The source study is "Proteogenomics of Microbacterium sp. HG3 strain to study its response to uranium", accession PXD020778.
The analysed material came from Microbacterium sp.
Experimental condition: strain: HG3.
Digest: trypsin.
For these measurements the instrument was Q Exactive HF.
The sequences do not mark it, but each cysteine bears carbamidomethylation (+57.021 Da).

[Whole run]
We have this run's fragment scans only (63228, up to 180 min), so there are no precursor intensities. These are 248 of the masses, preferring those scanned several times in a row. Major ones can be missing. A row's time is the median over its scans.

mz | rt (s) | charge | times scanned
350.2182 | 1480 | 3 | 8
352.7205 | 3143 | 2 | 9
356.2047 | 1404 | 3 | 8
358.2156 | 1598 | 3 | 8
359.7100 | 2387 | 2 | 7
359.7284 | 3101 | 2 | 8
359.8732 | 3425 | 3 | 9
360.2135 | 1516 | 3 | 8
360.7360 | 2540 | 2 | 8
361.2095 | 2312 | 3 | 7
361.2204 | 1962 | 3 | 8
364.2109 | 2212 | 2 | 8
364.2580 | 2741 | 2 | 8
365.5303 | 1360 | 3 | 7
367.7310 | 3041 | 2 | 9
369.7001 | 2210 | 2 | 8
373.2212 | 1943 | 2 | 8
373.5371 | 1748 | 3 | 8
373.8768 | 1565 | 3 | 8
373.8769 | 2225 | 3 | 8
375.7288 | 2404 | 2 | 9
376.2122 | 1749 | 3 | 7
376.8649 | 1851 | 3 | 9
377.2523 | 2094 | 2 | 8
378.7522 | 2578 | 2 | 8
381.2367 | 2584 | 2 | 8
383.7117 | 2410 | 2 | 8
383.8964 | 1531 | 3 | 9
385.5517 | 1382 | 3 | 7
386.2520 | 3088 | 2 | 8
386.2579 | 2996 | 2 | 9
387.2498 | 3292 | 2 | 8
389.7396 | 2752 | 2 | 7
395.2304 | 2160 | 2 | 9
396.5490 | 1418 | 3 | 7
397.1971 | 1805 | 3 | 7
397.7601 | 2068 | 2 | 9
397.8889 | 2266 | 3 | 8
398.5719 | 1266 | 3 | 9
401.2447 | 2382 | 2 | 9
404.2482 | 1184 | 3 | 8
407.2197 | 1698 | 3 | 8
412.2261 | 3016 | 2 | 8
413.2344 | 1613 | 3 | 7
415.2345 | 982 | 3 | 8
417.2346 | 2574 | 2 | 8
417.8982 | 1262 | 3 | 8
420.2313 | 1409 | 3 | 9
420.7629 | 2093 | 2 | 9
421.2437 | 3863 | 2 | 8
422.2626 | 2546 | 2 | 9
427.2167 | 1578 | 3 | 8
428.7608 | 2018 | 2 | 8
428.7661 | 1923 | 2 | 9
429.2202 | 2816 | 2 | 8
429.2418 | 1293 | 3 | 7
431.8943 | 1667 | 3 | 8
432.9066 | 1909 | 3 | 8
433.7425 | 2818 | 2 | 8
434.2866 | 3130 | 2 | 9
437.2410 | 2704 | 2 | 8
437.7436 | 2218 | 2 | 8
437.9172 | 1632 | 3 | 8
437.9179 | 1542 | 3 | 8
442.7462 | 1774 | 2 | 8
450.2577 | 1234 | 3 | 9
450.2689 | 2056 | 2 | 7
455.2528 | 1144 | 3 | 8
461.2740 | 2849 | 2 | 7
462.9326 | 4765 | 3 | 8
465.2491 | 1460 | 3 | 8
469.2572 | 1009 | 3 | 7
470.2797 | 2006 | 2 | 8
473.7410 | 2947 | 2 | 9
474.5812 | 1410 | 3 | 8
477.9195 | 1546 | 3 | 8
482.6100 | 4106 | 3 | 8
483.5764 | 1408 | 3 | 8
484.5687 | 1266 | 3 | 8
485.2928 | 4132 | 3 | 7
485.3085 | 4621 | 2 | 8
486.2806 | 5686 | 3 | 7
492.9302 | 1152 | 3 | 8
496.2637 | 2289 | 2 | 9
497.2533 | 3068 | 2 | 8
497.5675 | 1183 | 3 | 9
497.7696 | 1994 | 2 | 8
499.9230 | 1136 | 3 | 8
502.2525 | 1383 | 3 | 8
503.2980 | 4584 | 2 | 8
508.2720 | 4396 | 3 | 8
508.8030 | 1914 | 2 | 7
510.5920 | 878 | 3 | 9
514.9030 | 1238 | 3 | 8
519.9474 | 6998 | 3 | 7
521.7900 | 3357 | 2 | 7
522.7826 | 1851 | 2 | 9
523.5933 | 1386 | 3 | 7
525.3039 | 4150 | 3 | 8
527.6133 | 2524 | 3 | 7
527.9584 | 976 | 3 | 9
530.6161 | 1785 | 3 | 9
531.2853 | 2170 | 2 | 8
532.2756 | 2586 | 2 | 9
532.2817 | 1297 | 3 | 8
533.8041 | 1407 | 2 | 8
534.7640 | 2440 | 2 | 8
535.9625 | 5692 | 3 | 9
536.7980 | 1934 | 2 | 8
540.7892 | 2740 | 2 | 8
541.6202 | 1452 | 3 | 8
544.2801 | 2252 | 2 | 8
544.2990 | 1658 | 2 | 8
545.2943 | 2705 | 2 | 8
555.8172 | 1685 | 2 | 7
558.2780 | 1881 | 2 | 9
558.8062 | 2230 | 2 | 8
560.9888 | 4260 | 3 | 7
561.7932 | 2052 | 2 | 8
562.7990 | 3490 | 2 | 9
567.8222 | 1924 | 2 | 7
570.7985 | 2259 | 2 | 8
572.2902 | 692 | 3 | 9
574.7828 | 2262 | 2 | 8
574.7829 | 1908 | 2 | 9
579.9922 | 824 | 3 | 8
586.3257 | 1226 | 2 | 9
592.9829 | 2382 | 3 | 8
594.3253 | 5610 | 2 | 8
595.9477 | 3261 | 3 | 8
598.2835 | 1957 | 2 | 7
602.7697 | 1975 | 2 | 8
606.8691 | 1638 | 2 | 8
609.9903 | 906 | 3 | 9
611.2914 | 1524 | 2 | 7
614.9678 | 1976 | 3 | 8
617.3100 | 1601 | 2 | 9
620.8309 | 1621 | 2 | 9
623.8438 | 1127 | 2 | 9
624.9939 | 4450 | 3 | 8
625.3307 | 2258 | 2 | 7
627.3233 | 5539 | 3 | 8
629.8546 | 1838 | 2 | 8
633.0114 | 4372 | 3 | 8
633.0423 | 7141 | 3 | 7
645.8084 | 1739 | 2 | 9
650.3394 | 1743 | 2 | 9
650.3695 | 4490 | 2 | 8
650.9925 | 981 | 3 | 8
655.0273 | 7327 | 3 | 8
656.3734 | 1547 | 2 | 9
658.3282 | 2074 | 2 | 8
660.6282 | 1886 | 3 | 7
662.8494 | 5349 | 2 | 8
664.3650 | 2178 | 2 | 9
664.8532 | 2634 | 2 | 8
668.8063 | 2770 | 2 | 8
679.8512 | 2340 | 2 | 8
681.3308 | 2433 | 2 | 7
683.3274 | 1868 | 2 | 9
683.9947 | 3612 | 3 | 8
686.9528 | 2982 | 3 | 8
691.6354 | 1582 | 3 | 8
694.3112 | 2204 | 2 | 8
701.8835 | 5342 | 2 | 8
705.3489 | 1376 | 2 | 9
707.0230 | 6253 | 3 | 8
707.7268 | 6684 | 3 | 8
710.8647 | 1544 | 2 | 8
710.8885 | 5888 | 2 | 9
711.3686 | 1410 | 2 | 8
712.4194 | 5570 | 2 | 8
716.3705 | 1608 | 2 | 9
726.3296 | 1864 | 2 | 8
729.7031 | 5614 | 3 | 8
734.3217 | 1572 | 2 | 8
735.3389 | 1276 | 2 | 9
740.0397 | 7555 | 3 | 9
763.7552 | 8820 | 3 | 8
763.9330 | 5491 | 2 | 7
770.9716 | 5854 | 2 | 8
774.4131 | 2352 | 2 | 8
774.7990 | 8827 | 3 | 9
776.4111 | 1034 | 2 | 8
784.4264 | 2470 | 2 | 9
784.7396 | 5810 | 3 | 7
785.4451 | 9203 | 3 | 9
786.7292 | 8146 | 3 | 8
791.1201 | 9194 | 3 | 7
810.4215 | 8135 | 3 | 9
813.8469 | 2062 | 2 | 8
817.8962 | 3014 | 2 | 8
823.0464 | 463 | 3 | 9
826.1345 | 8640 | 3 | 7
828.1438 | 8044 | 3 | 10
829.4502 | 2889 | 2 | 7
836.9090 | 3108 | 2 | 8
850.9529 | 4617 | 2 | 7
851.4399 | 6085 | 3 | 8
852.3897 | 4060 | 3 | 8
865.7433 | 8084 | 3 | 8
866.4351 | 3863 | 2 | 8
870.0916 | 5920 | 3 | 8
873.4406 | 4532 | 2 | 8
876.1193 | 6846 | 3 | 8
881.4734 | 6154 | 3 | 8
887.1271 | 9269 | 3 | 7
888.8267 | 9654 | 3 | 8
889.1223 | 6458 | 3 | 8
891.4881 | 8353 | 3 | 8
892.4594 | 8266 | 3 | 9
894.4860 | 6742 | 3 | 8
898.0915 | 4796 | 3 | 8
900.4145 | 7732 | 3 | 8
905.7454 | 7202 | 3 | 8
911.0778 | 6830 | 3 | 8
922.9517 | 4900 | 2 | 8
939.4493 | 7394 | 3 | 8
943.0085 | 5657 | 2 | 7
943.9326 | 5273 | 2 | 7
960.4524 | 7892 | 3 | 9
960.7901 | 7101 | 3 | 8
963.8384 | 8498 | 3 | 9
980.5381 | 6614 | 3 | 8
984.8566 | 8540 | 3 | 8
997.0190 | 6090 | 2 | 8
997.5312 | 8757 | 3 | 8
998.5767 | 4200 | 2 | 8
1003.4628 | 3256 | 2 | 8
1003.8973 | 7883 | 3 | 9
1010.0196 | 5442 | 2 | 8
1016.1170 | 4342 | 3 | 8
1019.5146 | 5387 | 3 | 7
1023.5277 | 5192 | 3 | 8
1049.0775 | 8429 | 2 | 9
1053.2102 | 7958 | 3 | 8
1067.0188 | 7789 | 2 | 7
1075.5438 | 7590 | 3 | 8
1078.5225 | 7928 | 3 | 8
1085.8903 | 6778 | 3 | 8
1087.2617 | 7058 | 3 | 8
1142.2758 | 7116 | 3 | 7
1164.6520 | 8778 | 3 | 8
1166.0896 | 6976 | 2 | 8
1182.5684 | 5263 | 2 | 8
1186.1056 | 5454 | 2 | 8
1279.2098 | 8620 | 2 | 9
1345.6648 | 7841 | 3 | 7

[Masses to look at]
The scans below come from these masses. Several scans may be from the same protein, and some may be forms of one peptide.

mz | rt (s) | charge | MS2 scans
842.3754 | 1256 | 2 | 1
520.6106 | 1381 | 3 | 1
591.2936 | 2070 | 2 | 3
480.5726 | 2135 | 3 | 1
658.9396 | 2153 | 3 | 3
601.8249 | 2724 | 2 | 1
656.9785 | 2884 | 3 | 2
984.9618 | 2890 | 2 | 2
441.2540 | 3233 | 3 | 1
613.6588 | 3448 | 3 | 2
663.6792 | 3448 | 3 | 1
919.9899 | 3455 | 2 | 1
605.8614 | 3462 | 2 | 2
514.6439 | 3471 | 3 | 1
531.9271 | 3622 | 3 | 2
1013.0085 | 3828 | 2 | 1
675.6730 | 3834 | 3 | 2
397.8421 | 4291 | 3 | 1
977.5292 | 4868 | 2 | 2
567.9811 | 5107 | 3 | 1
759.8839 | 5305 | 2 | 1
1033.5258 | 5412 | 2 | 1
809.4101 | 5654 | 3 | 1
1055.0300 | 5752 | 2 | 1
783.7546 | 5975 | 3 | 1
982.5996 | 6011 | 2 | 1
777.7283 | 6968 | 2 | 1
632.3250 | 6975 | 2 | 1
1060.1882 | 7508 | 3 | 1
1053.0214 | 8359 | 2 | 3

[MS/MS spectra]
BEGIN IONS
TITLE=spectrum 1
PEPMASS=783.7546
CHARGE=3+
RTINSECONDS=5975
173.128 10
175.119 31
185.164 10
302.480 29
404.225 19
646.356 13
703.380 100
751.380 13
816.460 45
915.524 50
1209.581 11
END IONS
Annotation:
  175.12 y1+
  404.23 y4+
  646.36 y6+
  703.38 y7+
  816.46 y8+
  915.52 y9+
  751.38 b8+
Best match: VGHAGTLDPMATGLLVIGIEGATR - 0.90
From: tRNA pseudouridine synthase B (truB, A0AAD3X4A1, Microbacterium maritypicum)

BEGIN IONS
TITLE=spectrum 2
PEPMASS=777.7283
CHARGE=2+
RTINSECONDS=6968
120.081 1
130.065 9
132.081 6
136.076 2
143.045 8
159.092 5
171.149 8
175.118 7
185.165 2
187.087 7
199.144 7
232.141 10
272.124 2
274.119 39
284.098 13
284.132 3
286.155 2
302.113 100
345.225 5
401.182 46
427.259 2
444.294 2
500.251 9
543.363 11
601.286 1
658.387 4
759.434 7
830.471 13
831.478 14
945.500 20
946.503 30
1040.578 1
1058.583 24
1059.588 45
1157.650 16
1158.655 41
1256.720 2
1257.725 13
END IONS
Annotation: nothing assigned
Best match: not identified

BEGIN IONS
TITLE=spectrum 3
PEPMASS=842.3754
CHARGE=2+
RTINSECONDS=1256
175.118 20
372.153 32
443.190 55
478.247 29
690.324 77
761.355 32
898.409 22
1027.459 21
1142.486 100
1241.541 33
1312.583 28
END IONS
Annotation:
  175.12 y1+
  478.25 y4+
  690.32 y6+
  761.36 y7+
  898.41 y8+
  1027.46 y9+
  1142.49 y10+
  1241.54 y11+
  1312.58 y12+
  372.15 b4+
  443.19 b5+
Best match: DGAQAVDEHAPDATMR - 0.99
From: Acyl-CoA dehydrogenase family protein (PWF71_15120, A0AAJ6AML4, Microbacterium maritypicum)

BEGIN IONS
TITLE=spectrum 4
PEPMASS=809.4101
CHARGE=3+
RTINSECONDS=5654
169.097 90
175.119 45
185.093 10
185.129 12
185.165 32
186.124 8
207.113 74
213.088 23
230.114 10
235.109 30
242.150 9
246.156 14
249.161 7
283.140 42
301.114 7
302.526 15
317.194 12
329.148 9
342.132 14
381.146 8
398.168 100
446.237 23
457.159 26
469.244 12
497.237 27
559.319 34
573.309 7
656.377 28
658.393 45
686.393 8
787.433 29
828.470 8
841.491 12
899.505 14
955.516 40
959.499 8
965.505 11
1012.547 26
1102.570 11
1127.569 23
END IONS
Annotation:
  175.12 y1+
  573.31 y5+
  686.39 y6+
  828.47 y8+
  899.51 y9+
  965.51 y18++
  169.10 b2+
  283.14 b3+
  398.17 b4+
  497.24 b5+
  381.15 b4-NH3+
  469.24 a5+
  242.15 internal-VAA
  301.11 internal-AND
  329.15 internal-NDV
Best match: PANDVMADETDRIVAAALQVNGR - 0.90
From: Lrp/AsnC family transcriptional regulator (NMQ05_18085, A0ACD4B682, Microbacterium maritypicum)

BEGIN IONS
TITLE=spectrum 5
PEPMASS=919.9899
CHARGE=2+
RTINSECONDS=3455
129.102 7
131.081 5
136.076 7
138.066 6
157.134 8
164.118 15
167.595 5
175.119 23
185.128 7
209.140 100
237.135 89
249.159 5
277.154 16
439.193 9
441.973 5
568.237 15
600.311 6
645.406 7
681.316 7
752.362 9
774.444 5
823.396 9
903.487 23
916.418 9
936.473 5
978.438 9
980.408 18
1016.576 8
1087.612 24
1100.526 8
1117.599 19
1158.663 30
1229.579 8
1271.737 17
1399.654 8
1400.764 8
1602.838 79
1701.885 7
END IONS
Annotation:
  175.12 y1+
  645.41 y6+
  774.44 y7+
  903.49 y8+
  1016.58 y9+
  1087.61 y10+
  1158.66 y11+
  1271.74 y12+
  1400.76 y13+
  1602.84 y15+
  1701.89 y16+
  237.14 b2+
  439.19 b4+
  568.24 b5+
  681.32 b6+
  752.36 b7+
  823.40 b8+
  936.47 b9+
  209.14 a2+
  157.13 internal-LA-CO
  185.13 internal-LA
Best match: HVSDELAAIEEAGLTKR - 0.90

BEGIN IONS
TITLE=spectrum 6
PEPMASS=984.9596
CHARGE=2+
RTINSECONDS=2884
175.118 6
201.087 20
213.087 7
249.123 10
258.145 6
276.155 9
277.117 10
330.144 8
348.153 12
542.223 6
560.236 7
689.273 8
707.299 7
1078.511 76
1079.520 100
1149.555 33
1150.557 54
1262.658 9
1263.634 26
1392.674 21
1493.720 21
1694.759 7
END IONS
Annotation:
  276.16 y2+
  1078.51 y9+
  1149.56 y10+
  277.12 b2+
  348.15 b3+
  707.30 b6+
  258.15 y2-H2O+
  330.14 b3-H2O+
  560.24 b5-H2O+
  689.27 b6-H2O+
  249.12 a2+
  201.09 internal-AE
  1079.52 y9+ M+1
Best match: EFAETELAPYAAERDEK - 0.90
From: Acyl-CoA dehydrogenase family protein (PWF71_15120, A0AAJ6AML4, Microbacterium maritypicum)

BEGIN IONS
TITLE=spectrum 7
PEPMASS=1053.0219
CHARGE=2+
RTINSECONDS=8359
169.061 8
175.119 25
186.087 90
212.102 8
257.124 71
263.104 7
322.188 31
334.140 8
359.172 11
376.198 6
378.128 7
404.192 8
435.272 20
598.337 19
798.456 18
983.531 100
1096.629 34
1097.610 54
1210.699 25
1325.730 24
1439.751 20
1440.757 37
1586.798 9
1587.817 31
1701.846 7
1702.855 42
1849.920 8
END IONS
Annotation:
  175.12 y1+
  322.19 y2+
  435.27 y3+
  598.34 y4+
  798.46 y6+
  983.53 y8+
  1439.75 y12+
  1701.85 y14+
  186.09 b2+
  257.12 b3+
  404.19 b4+
  169.06 b2-NH3+
  376.20 a4+
  263.10 internal-FD
  334.14 internal-AFD
  378.13 internal-DFD
Best match: ANAFDFDDLIGQTVYLFR - 0.99
From: DNA 3'-5' helicase (PWF71_04700, A0AAJ5VD16, Microbacterium maritypicum)

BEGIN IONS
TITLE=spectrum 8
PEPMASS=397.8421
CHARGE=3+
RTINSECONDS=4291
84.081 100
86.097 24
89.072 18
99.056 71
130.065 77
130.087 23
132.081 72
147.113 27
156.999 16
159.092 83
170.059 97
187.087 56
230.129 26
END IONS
Annotation:
  159.09 W immonium
Best match: WWEDDVDAR - 0.45
From: Biopolymer transporter Tol (NS220_01485, A0A147F151, Microbacterium testaceum), if the peptide is right

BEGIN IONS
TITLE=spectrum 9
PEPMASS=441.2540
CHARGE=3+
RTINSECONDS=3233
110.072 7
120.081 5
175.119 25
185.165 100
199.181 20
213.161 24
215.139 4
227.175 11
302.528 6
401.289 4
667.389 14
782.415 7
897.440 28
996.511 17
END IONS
Annotation:
  175.12 y1+
  401.29 y3+
  667.39 y5+
  782.42 y6+
  897.44 y7+
  996.51 y8+
  213.16 b2+
  185.17 a2+
  199.18 internal-LI-CO
  227.18 internal-LI
  110.07 H immonium
Best match: VLIVDDHELIR - 0.99

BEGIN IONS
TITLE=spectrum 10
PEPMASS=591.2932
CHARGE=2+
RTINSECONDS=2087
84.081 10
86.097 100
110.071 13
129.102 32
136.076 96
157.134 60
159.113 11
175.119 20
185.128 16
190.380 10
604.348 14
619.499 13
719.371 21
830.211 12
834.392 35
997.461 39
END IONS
Annotation:
  175.12 y1+
  604.35 y6+
  719.37 y7+
  834.39 y8+
  997.46 y9+
  185.13 b2+
  157.13 a2+
  86.10 L/I immonium
  136.08 Y immonium
Best match: LAYDDSGVSVR - 0.99
From: FAD-dependent oxidoreductase (NMQ05_01280, A0ACD4B6F0, Microbacterium maritypicum)

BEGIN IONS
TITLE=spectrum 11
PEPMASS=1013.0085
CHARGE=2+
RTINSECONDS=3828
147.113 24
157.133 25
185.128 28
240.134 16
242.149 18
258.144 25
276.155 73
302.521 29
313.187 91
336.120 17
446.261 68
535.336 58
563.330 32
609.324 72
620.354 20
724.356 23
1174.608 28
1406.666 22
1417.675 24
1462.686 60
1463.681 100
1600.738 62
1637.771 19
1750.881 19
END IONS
Annotation:
  147.11 y1+
  276.16 y2+
  446.26 y4+
  609.32 y5+
  724.36 y6+
  1462.69 y13+
  185.13 b2+
  313.19 b3+
  563.33 b5+
  620.35 b6+
  258.14 y2-H2O+
  157.13 a2+
  535.34 a5+
  242.15 internal-LQ
  336.12 internal-DYG
  1463.68 y13+ M+1
Best match: ALQLHGGYGYLQDYGIEK - 0.99
From: Acyl-CoA dehydrogenase family protein (PWF71_15120, A0AAJ6AML4, Microbacterium maritypicum)

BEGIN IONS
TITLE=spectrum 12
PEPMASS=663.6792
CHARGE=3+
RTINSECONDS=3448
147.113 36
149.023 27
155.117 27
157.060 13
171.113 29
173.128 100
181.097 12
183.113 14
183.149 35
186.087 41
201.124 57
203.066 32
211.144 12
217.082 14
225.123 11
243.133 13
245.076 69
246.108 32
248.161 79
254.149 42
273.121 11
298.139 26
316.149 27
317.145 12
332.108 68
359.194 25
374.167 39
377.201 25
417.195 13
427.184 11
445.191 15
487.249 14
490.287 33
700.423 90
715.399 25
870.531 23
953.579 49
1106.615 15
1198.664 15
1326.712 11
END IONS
Annotation: nothing assigned
Best match: unidentified

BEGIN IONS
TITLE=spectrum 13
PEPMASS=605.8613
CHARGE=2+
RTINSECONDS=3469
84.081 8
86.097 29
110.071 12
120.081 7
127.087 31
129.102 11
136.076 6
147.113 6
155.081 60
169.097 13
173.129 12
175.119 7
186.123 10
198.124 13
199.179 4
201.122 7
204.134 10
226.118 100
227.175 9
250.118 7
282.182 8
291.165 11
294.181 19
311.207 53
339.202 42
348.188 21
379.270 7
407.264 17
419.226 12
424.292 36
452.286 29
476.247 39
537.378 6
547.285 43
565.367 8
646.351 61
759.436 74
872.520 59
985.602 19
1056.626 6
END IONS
Annotation:
  147.11 y1+
  204.13 y2+
  291.17 y3+
  348.19 y4+
  419.23 y5+
  476.25 y6+
  547.29 y7+
  646.35 y8+
  759.44 y9+
  872.52 y10+
  985.60 y11+
  155.08 b2+
  226.12 b3+
  339.20 b4+
  452.29 b5+
  565.37 b6+
  129.10 y1-H2O+
  186.12 y2-H2O+
  127.09 a2+
  198.12 a3+
  311.21 a4+
  424.29 a5+
  537.38 a6+
  169.10 internal-PA
  199.18 internal-LL-CO
  227.18 internal-LL
  282.18 internal-PAL
  84.08 K-NH3 immonium
  86.10 L/I immonium
Best match: GPALLIVAGAGSGK - 0.99
From: DNA 3'-5' helicase (PWF71_04700, A0AAJ5VD16, Microbacterium maritypicum)

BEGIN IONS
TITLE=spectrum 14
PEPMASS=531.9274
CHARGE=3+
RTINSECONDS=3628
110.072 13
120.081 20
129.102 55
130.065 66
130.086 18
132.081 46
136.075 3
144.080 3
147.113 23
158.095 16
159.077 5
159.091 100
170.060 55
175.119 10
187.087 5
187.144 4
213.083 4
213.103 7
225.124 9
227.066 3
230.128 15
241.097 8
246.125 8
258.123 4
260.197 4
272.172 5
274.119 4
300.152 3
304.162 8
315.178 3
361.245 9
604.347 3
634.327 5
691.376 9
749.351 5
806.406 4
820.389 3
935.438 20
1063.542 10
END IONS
Annotation:
  147.11 y1+
  260.20 y2+
  361.25 y3+
  604.35 y5+
  691.38 y6+
  806.41 y7+
  935.44 y8+
  1063.54 y9+
  258.12 b2+
  129.10 y1-H2O+
  130.09 y1-NH3+
  230.13 a2+
  159.09 W immonium
Best match: WASWKEDSGWTIK - 0.99

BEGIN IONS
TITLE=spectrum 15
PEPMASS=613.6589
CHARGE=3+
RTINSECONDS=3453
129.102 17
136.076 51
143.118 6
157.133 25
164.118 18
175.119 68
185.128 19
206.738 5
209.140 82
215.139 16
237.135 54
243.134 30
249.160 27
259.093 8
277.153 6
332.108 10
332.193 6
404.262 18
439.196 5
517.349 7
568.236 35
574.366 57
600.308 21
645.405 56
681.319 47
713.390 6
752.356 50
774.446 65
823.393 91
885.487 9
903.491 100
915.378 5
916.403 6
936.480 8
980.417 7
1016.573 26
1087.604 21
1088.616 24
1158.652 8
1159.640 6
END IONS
Same neutral mass as scan 5, at another charge and at about the same time. Shared peaks include that scan's b9+, y1+, y6+, y7+, y8+, y9+, y10+ and y11+.
Annotation:
  175.12 y1+
  404.26 y3+
  517.35 y4+
  574.37 y5+
  645.41 y6+
  774.45 y7+
  903.49 y8+
  1016.57 y9+
  1087.60 y10+
  1158.65 y11+
  237.14 b2+
  439.20 b4+
  568.24 b5+
  681.32 b6+
  752.36 b7+
  823.39 b8+
  936.48 b9+
  885.49 y8-H2O+
  209.14 a2+
  157.13 internal-LA-CO
  185.13 internal-LA
  215.14 internal-LT
  243.13 internal-EL
  259.09 internal-EE
  332.11 internal-SDE
  1088.62 y10+ M+1
Best match: HVSDELAAIEEAGLTKR - 0.99

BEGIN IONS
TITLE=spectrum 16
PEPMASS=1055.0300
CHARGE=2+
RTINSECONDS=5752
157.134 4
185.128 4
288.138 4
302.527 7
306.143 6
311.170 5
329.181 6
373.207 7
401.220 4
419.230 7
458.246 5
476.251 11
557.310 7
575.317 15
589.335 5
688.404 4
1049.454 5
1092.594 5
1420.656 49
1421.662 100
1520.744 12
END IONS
Annotation:
  1421.66 y14+
  329.18 b4+
  476.25 b5+
  589.34 b6+
  688.40 b7+
  311.17 b4-H2O+
  458.25 b5-H2O+
  306.14 internal-SAF
  419.23 internal-ISAF
Best match: GISAFLVPADSEGLSFGANEK - 0.50 / GISAFLVPGDSESLSFGAPEK with an M+1 precursor - 0.10
From: a variant or close relative of Acyl-CoA dehydrogenase family protein (PWF71_15120, A0AAJ6AML4, Microbacterium maritypicum), if the peptide is right

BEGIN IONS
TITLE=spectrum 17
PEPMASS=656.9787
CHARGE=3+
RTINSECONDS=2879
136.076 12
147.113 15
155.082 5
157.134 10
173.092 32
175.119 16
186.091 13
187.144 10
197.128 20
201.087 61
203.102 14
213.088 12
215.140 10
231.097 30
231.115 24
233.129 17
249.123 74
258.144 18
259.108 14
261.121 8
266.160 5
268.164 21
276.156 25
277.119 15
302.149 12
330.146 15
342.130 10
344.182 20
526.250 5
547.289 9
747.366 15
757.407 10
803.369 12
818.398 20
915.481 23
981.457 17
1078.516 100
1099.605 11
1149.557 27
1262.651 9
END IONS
Same neutral mass as scan 6, at another charge and at about the same time. Shared peaks include scan 6's b2+, y2+, y9+ and y10+.
Annotation:
  147.11 y1+
  276.16 y2+
  547.29 y4+
  747.37 y6+
  818.40 y7+
  981.46 y8+
  1078.52 y9+
  1149.56 y10+
  1262.65 y11+
  277.12 b2+
  258.14 y2-H2O+
  259.11 b2-H2O+
  330.15 b3-H2O+
  249.12 a2+
  173.09 internal-AE-CO
  201.09 internal-AE
  203.10 internal-ET-CO
  213.09 internal-ET-H2O
  231.10 internal-ET
  344.18 internal-TEL
  136.08 Y immonium
Best match: EFAETELAPYAAERDEK - 0.99
From: Acyl-CoA dehydrogenase family protein (PWF71_15120, A0AAJ6AML4, Microbacterium maritypicum)

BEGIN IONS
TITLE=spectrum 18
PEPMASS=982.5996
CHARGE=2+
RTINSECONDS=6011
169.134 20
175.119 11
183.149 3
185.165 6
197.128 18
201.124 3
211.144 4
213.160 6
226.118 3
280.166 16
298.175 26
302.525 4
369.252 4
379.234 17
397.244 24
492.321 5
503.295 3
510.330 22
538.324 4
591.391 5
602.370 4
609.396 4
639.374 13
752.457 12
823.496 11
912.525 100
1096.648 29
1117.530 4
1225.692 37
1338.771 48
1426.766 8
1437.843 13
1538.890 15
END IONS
Annotation:
  175.12 y1+
  503.30 y4+
  912.53 y8+
  1096.65 y10+
  1225.69 y11+
  1338.77 y12+
  1437.84 y13+
  1538.89 y14+
  169.13 internal-PV-CO
  183.15 internal-IP-CO
  185.17 internal-VI-CO
  197.13 internal-PV
  201.12 internal-VT
  211.14 internal-IP
  213.16 internal-VI
  280.17 internal-PVT-H2O
  298.18 internal-PVT
  397.24 internal-PVTV
  510.33 internal-PVTVI
  639.37 internal-PVTVIE
Best match: LIPVTVIELAPNVVTQVR with an M+3 precursor - 0.99

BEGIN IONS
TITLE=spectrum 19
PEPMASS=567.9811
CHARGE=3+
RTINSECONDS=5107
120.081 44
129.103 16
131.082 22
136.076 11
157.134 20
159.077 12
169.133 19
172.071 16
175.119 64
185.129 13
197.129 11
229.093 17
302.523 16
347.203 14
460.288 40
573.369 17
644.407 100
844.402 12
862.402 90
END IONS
Annotation:
  175.12 y1+
  347.20 y3+
  460.29 y4+
  573.37 y5+
  644.41 y6+
  159.08 b2+
  862.40 b8+
  844.40 b8-H2O+
  131.08 a2+
  157.13 internal-AI-CO
  169.13 internal-PV-CO
  185.13 internal-AI
  197.13 internal-PV
  120.08 F immonium
Best match: SAGFRDLDPVAILTAR - 0.90

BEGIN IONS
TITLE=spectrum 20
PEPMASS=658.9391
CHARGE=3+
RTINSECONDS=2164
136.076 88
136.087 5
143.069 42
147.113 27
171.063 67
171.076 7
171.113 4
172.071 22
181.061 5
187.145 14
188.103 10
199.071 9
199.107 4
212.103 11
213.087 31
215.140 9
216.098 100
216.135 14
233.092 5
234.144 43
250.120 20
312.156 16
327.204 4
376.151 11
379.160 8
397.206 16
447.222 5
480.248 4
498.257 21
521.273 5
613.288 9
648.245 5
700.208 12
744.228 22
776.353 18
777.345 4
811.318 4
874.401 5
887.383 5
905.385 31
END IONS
Annotation: nothing assigned
Best match: no confident match

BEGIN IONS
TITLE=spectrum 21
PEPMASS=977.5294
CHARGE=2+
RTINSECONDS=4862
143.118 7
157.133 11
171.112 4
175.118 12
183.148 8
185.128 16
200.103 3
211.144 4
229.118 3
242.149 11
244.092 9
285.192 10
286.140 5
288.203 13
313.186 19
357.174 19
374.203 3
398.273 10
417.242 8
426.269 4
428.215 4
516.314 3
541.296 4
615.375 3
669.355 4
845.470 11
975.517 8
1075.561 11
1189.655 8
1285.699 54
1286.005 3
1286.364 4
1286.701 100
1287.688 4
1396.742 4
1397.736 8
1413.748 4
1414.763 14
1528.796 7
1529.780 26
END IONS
Annotation:
  175.12 y1+
  288.20 y2+
  417.24 y3+
  516.31 y4+
  615.38 y5+
  845.47 y7+
  1075.56 y9+
  1285.70 y11+
  1413.75 y12+
  1528.80 y13+
  185.13 b2+
  313.19 b4+
  426.27 b5+
  541.30 b6+
  669.36 b7+
  1396.74 y12-NH3+
  157.13 a2+
  285.19 a4+
  398.27 a5+
  143.12 internal-GL-CO
  171.11 internal-GL
  183.15 internal-PL-CO
  200.10 internal-AAG
  211.14 internal-PL
  229.12 internal-LD
  242.15 internal-AGL
  244.09 internal-DQ
  286.14 internal-GLD
  357.17 internal-LDQ
Best match: LAAGLDQPLTETEVVELR - 0.99
From: Type I pantothenate kinase (coaA, A0ACD4B8N1, Microbacterium maritypicum)

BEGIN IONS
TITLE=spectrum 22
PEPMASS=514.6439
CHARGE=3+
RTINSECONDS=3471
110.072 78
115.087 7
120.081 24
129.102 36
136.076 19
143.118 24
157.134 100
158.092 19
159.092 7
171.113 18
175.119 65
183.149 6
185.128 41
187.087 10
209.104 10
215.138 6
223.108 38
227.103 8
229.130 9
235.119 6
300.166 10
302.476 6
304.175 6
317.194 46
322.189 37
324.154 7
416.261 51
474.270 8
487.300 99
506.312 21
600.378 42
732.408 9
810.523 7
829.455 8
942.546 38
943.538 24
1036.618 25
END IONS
Annotation:
  175.12 y1+
  317.19 y3+
  416.26 y4+
  487.30 y5+
  600.38 y6+
  810.52 y8+
  1036.62 y10+
  185.13 b2+
  506.31 b5+
  732.41 b7+
  829.46 b8+
  942.55 b9+
  158.09 y1-NH3+
  229.13 y2-NH3+
  300.17 y3-NH3+
  157.13 a2+
  143.12 internal-AV-CO
  171.11 internal-AV
  209.10 internal-AH
  227.10 internal-PE
  235.12 internal-HP
  322.19 internal-LAH
  324.15 internal-PEP
  110.07 H immonium
Best match: ALLAHPEPLIAVAAR - 0.99

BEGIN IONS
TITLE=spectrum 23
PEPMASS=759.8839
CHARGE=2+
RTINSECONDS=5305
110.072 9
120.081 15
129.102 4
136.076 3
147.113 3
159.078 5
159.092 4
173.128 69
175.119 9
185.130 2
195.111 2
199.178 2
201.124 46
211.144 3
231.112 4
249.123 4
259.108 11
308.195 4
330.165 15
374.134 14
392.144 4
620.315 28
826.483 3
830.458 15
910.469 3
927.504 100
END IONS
Annotation:
  175.12 y1+
  620.32 y5+
  830.46 y7+
  927.50 y8+
  201.12 b2+
  330.17 b3+
  173.13 a2+
  195.11 internal-PP
  211.14 internal-PL
  308.20 internal-PPL
  374.13 internal-EFD-H2O
  392.14 internal-EFD
  120.08 F immonium
Best match: SIEFDPPLPFSNR - 0.99
From: FAD-dependent oxidoreductase (NMQ05_01280, A0ACD4B6F0, Microbacterium maritypicum)

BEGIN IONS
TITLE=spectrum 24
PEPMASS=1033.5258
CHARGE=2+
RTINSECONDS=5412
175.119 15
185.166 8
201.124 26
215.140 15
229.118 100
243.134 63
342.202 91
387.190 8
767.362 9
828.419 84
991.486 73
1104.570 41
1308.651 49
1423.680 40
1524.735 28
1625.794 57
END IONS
Annotation:
  175.12 y1+
  828.42 y7+
  991.49 y8+
  1104.57 y9+
  1308.65 y11+
  1423.68 y12+
  1524.74 y13+
  1625.79 y14+
  229.12 b2+
  342.20 b3+
  201.12 a2+
  215.14 internal-EL-CO
  243.13 internal-EL
Best match: VELVTTDGFLYPNAELER - 0.99
From: Type I pantothenate kinase (coaA, A0ACD4B8N1, Microbacterium maritypicum)

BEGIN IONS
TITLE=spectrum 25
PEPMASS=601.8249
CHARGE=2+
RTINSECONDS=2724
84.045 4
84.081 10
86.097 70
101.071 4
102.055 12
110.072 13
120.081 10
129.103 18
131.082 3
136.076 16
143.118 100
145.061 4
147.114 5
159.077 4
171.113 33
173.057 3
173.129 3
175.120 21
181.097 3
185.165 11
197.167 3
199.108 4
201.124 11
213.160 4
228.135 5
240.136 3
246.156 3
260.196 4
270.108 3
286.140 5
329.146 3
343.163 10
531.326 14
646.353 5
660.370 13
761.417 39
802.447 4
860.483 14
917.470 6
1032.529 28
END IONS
Annotation:
  175.12 y1+
  246.16 y2+
  531.33 y5+
  660.37 y6+
  761.42 y7+
  860.48 y8+
  1032.53 y10+
  171.11 b2+
  228.14 b3+
  343.16 b4+
  143.12 a2+
  145.06 internal-GD-CO
  173.06 internal-GD
  173.13 internal-VT-CO
  201.12 internal-VT
  286.14 internal-IGD
  84.05 E-H2O immonium
  86.10 L/I immonium
  102.06 E immonium
Best match: GIGDVTETAIAR - 0.99
From: DNA 3'-5' helicase (PWF71_04700, A0AAJ5VD16, Microbacterium maritypicum)

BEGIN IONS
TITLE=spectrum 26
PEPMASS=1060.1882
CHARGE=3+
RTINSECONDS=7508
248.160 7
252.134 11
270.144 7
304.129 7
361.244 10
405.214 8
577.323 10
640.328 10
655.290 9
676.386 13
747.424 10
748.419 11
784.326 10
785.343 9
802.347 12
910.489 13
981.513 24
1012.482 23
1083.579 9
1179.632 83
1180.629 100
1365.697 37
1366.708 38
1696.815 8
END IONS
Annotation:
  248.16 y2+
  361.24 y3+
  577.32 y5+
  676.39 y6+
  747.42 y7+
  910.49 y8+
  981.51 y9+
  1179.63 y11+
  1365.70 y12+
  802.35 b7+
  1012.48 b9+
  304.13 b3-H2O+
  655.29 b6-H2O+
  784.33 b7-H2O+
  252.13 internal-PTA-H2O
  270.14 internal-PTA
  405.21 internal-AYAV
  640.33 internal-PISNLD
  1180.63 y11+ M+1
  1366.71 y12+ M+1
Best match: YGTFGFEPISNLDDGTVWPTAYAVTDLTK - 0.90

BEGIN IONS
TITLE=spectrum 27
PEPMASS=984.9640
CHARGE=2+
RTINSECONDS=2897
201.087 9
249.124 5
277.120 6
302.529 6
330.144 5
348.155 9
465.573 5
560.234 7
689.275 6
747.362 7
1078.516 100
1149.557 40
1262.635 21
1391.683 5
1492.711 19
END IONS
Same neutral mass as scan 17, at another charge and at about the same time. Shared peaks include that scan's b2+, y6+, y9+, y10+ and y11+.
Annotation:
  747.36 y6+
  1078.52 y9+
  1149.56 y10+
  1262.64 y11+
  1391.68 y12+
  1492.71 y13+
  277.12 b2+
  348.16 b3+
  330.14 b3-H2O+
  560.23 b5-H2O+
  689.28 b6-H2O+
  249.12 a2+
  201.09 internal-AE
Best match: EFAETELAPYAAERDEK - 0.99
From: Acyl-CoA dehydrogenase family protein (PWF71_15120, A0AAJ6AML4, Microbacterium maritypicum)

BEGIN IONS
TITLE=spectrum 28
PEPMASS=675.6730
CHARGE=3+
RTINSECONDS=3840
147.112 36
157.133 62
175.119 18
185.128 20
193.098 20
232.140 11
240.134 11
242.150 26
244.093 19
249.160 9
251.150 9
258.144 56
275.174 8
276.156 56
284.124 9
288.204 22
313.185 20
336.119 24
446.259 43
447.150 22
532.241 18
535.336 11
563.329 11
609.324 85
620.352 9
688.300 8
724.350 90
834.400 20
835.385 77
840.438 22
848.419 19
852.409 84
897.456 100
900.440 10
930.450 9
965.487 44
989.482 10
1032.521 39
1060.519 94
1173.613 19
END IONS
The same neutral mass as scan 11, at another charge and at about the same time. Shared peaks include scan 11's b3+, b5+, b6+, y1+, y2+, y4+, y5+ and y6+.
Annotation:
  147.11 y1+
  276.16 y2+
  446.26 y4+
  609.32 y5+
  724.35 y6+
  852.41 y7+
  965.49 y8+
  185.13 b2+
  313.19 b3+
  563.33 b5+
  620.35 b6+
  840.44 b8+
  897.46 b9+
  1060.52 b10+
  1173.61 b11+
  258.14 y2-H2O+
  834.40 y7-H2O+
  835.39 y7-NH3+
  157.13 a2+
  535.34 a5+
  1032.52 a10+
  242.15 internal-LQ
  244.09 internal-QD
  251.15 internal-LH
  336.12 internal-DYG
Best match: ALQLHGGYGYLQDYGIEK - 0.99
From: Acyl-CoA dehydrogenase family protein (PWF71_15120, A0AAJ6AML4, Microbacterium maritypicum)

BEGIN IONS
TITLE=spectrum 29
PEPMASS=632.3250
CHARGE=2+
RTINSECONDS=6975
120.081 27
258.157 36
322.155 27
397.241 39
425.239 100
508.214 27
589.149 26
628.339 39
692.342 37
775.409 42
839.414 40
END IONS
Annotation:
  322.16 y2+
  508.21 y4+
  692.34 y6+
  839.41 y7+
  425.24 b4+
  258.16 y2-CH4SO+
  628.34 y6-CH4SO+
  775.41 y7-CH4SO+
  120.08 F immonium
Best match: [-17.0265]-QSILFAIADM[+15.9949]R - 0.90
From: Acyl-CoA dehydrogenase family protein (PWF71_15120, A0AAJ6AML4, Microbacterium maritypicum)

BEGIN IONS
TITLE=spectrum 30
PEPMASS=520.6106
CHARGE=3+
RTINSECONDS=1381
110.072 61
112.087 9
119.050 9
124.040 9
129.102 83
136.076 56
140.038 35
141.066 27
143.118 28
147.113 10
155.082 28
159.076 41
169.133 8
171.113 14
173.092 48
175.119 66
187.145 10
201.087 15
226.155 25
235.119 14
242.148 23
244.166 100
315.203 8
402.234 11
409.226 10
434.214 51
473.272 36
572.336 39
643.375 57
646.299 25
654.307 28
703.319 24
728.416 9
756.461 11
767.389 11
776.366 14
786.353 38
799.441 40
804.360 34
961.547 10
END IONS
Annotation:
  147.11 y1+
  244.17 y2+
  315.20 y3+
  402.23 y4+
  473.27 y5+
  572.34 y6+
  643.38 y7+
  756.46 y8+
  434.21 b3+
  646.30 b5+
  703.32 b6+
  804.36 b7+
  129.10 y1-H2O+
  226.16 y2-H2O+
  786.35 b7-H2O+
  776.37 a7+
  141.07 internal-GT-H2O
  143.12 internal-AV-CO
  159.08 internal-GT
  171.11 internal-AV
  242.15 internal-AVA
  112.09 R-NH3 immonium
  136.08 Y immonium
Best match: RYNPDGTIAVASAPK - 0.99

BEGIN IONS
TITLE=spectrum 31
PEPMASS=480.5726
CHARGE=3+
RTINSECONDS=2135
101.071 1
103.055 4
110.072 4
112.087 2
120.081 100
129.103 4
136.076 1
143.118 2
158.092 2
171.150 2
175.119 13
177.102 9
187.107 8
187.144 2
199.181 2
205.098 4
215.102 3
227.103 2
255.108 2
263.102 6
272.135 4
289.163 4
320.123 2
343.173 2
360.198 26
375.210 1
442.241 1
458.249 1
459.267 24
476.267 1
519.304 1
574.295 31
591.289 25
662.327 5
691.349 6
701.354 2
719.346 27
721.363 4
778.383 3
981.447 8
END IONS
Annotation:
  175.12 y1+
  289.16 y2+
  360.20 y3+
  459.27 y4+
  574.30 y5+
  721.36 y6+
  778.38 y7+
  375.21 b3+
  476.27 b4+
  591.29 b5+
  662.33 b6+
  719.35 b7+
  981.45 b9+
  158.09 y1-NH3+
  272.14 y2-NH3+
  343.17 y3-NH3+
  442.24 y4-NH3+
  458.25 b4-H2O+
  691.35 a7+
  177.10 internal-GF-CO
  187.11 internal-DV-CO
  205.10 internal-GF
  215.10 internal-DV
  263.10 internal-FD
  320.12 internal-GFD
  112.09 R-NH3 immonium
  120.08 F immonium
Best match: RFATDAGFDVANR - 0.99
From: Acyl-CoA dehydrogenase family protein (PWF71_15120, A0AAJ6AML4, Microbacterium maritypicum)

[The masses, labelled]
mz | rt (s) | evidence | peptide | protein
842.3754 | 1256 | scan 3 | DGAQAVDEHAPDATMR | Acyl-CoA dehydrogenase family protein (A0AAJ6AML4)
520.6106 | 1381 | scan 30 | RYNPDGTIAVASAPK | -
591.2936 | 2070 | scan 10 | LAYDDSGVSVR | FAD-dependent oxidoreductase (A0ACD4B6F0)
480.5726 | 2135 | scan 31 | RFATDAGFDVANR | Acyl-CoA dehydrogenase family protein (A0AAJ6AML4)
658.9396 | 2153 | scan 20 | unassigned | -
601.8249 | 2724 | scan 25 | GIGDVTETAIAR | DNA 3'-5' helicase (A0AAJ5VD16)
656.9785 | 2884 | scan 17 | EFAETELAPYAAERDEK | Acyl-CoA dehydrogenase family protein (A0AAJ6AML4)
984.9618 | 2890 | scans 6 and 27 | EFAETELAPYAAERDEK | Acyl-CoA dehydrogenase family protein (A0AAJ6AML4)
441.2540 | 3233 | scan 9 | VLIVDDHELIR | -
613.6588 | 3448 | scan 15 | HVSDELAAIEEAGLTKR | -
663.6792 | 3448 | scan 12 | unassigned | -
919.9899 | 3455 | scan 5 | HVSDELAAIEEAGLTKR | -
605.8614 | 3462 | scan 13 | GPALLIVAGAGSGK | DNA 3'-5' helicase (A0AAJ5VD16)
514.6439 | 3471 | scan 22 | ALLAHPEPLIAVAAR | -
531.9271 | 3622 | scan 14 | WASWKEDSGWTIK | -
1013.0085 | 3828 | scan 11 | ALQLHGGYGYLQDYGIEK | Acyl-CoA dehydrogenase family protein (A0AAJ6AML4)
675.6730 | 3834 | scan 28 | ALQLHGGYGYLQDYGIEK | Acyl-CoA dehydrogenase family protein (A0AAJ6AML4)
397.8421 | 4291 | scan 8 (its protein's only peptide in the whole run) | WWEDDVDAR (only a guess) | Biopolymer transporter Tol (A0A147F151), if the peptide is right (rests on one peptide)
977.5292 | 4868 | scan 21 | LAAGLDQPLTETEVVELR | coaA
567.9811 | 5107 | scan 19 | SAGFRDLDPVAILTAR | -
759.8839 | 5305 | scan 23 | SIEFDPPLPFSNR | FAD-dependent oxidoreductase (A0ACD4B6F0)
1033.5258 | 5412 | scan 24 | VELVTTDGFLYPNAELER | coaA
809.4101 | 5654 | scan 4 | PANDVMADETDRIVAAALQVNGR | Lrp/AsnC family transcriptional regulator (A0ACD4B682)
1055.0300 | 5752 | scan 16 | GISAFLVPADSEGLSFGANEK (only a guess) | a variant or close relative of Acyl-CoA dehydrogenase family protein (A0AAJ6AML4), if the peptide is right
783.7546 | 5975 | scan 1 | VGHAGTLDPMATGLLVIGIEGATR | truB
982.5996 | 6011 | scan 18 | LIPVTVIELAPNVVTQVR with an M+3 precursor | -
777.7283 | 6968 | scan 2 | unassigned | -
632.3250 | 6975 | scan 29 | [-17.0265]-QSILFAIADM[+15.9949]R | Acyl-CoA dehydrogenase family protein (A0AAJ6AML4)
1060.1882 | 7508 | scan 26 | YGTFGFEPISNLDDGTVWPTAYAVTDLTK | -
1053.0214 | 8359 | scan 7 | ANAFDFDDLIGQTVYLFR | DNA 3'-5' helicase (A0AAJ5VD16)

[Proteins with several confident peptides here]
- Scans 3, 6, 11, 17, 27, 28, 29 and 31: 5 peptides of Acyl-CoA dehydrogenase family protein (PWF71_15120, A0AAJ6AML4, Microbacterium maritypicum). These scans cover residues 22-38, 281-291, 303-318 and 324-354 of its 401 residues. Scan 16 may belong here too.
- Scans 7, 13 and 25: 3 peptides of DNA 3'-5' helicase (PWF71_04700, A0AAJ5VD16, Microbacterium maritypicum). These scans cover residues 41-54, 206-223 and 472-483 of its 824 residues.
- Scans 10 and 23: 2 peptides of FAD-dependent oxidoreductase (NMQ05_01280, A0ACD4B6F0, Microbacterium maritypicum). These scans cover residues 317-327 and 352-364 of its 450 residues.
- Scans 21 and 24: 2 peptides of Type I pantothenate kinase (coaA, A0ACD4B8N1, Microbacterium maritypicum). These scans cover residues 27-44 and 125-142 of its 317 residues.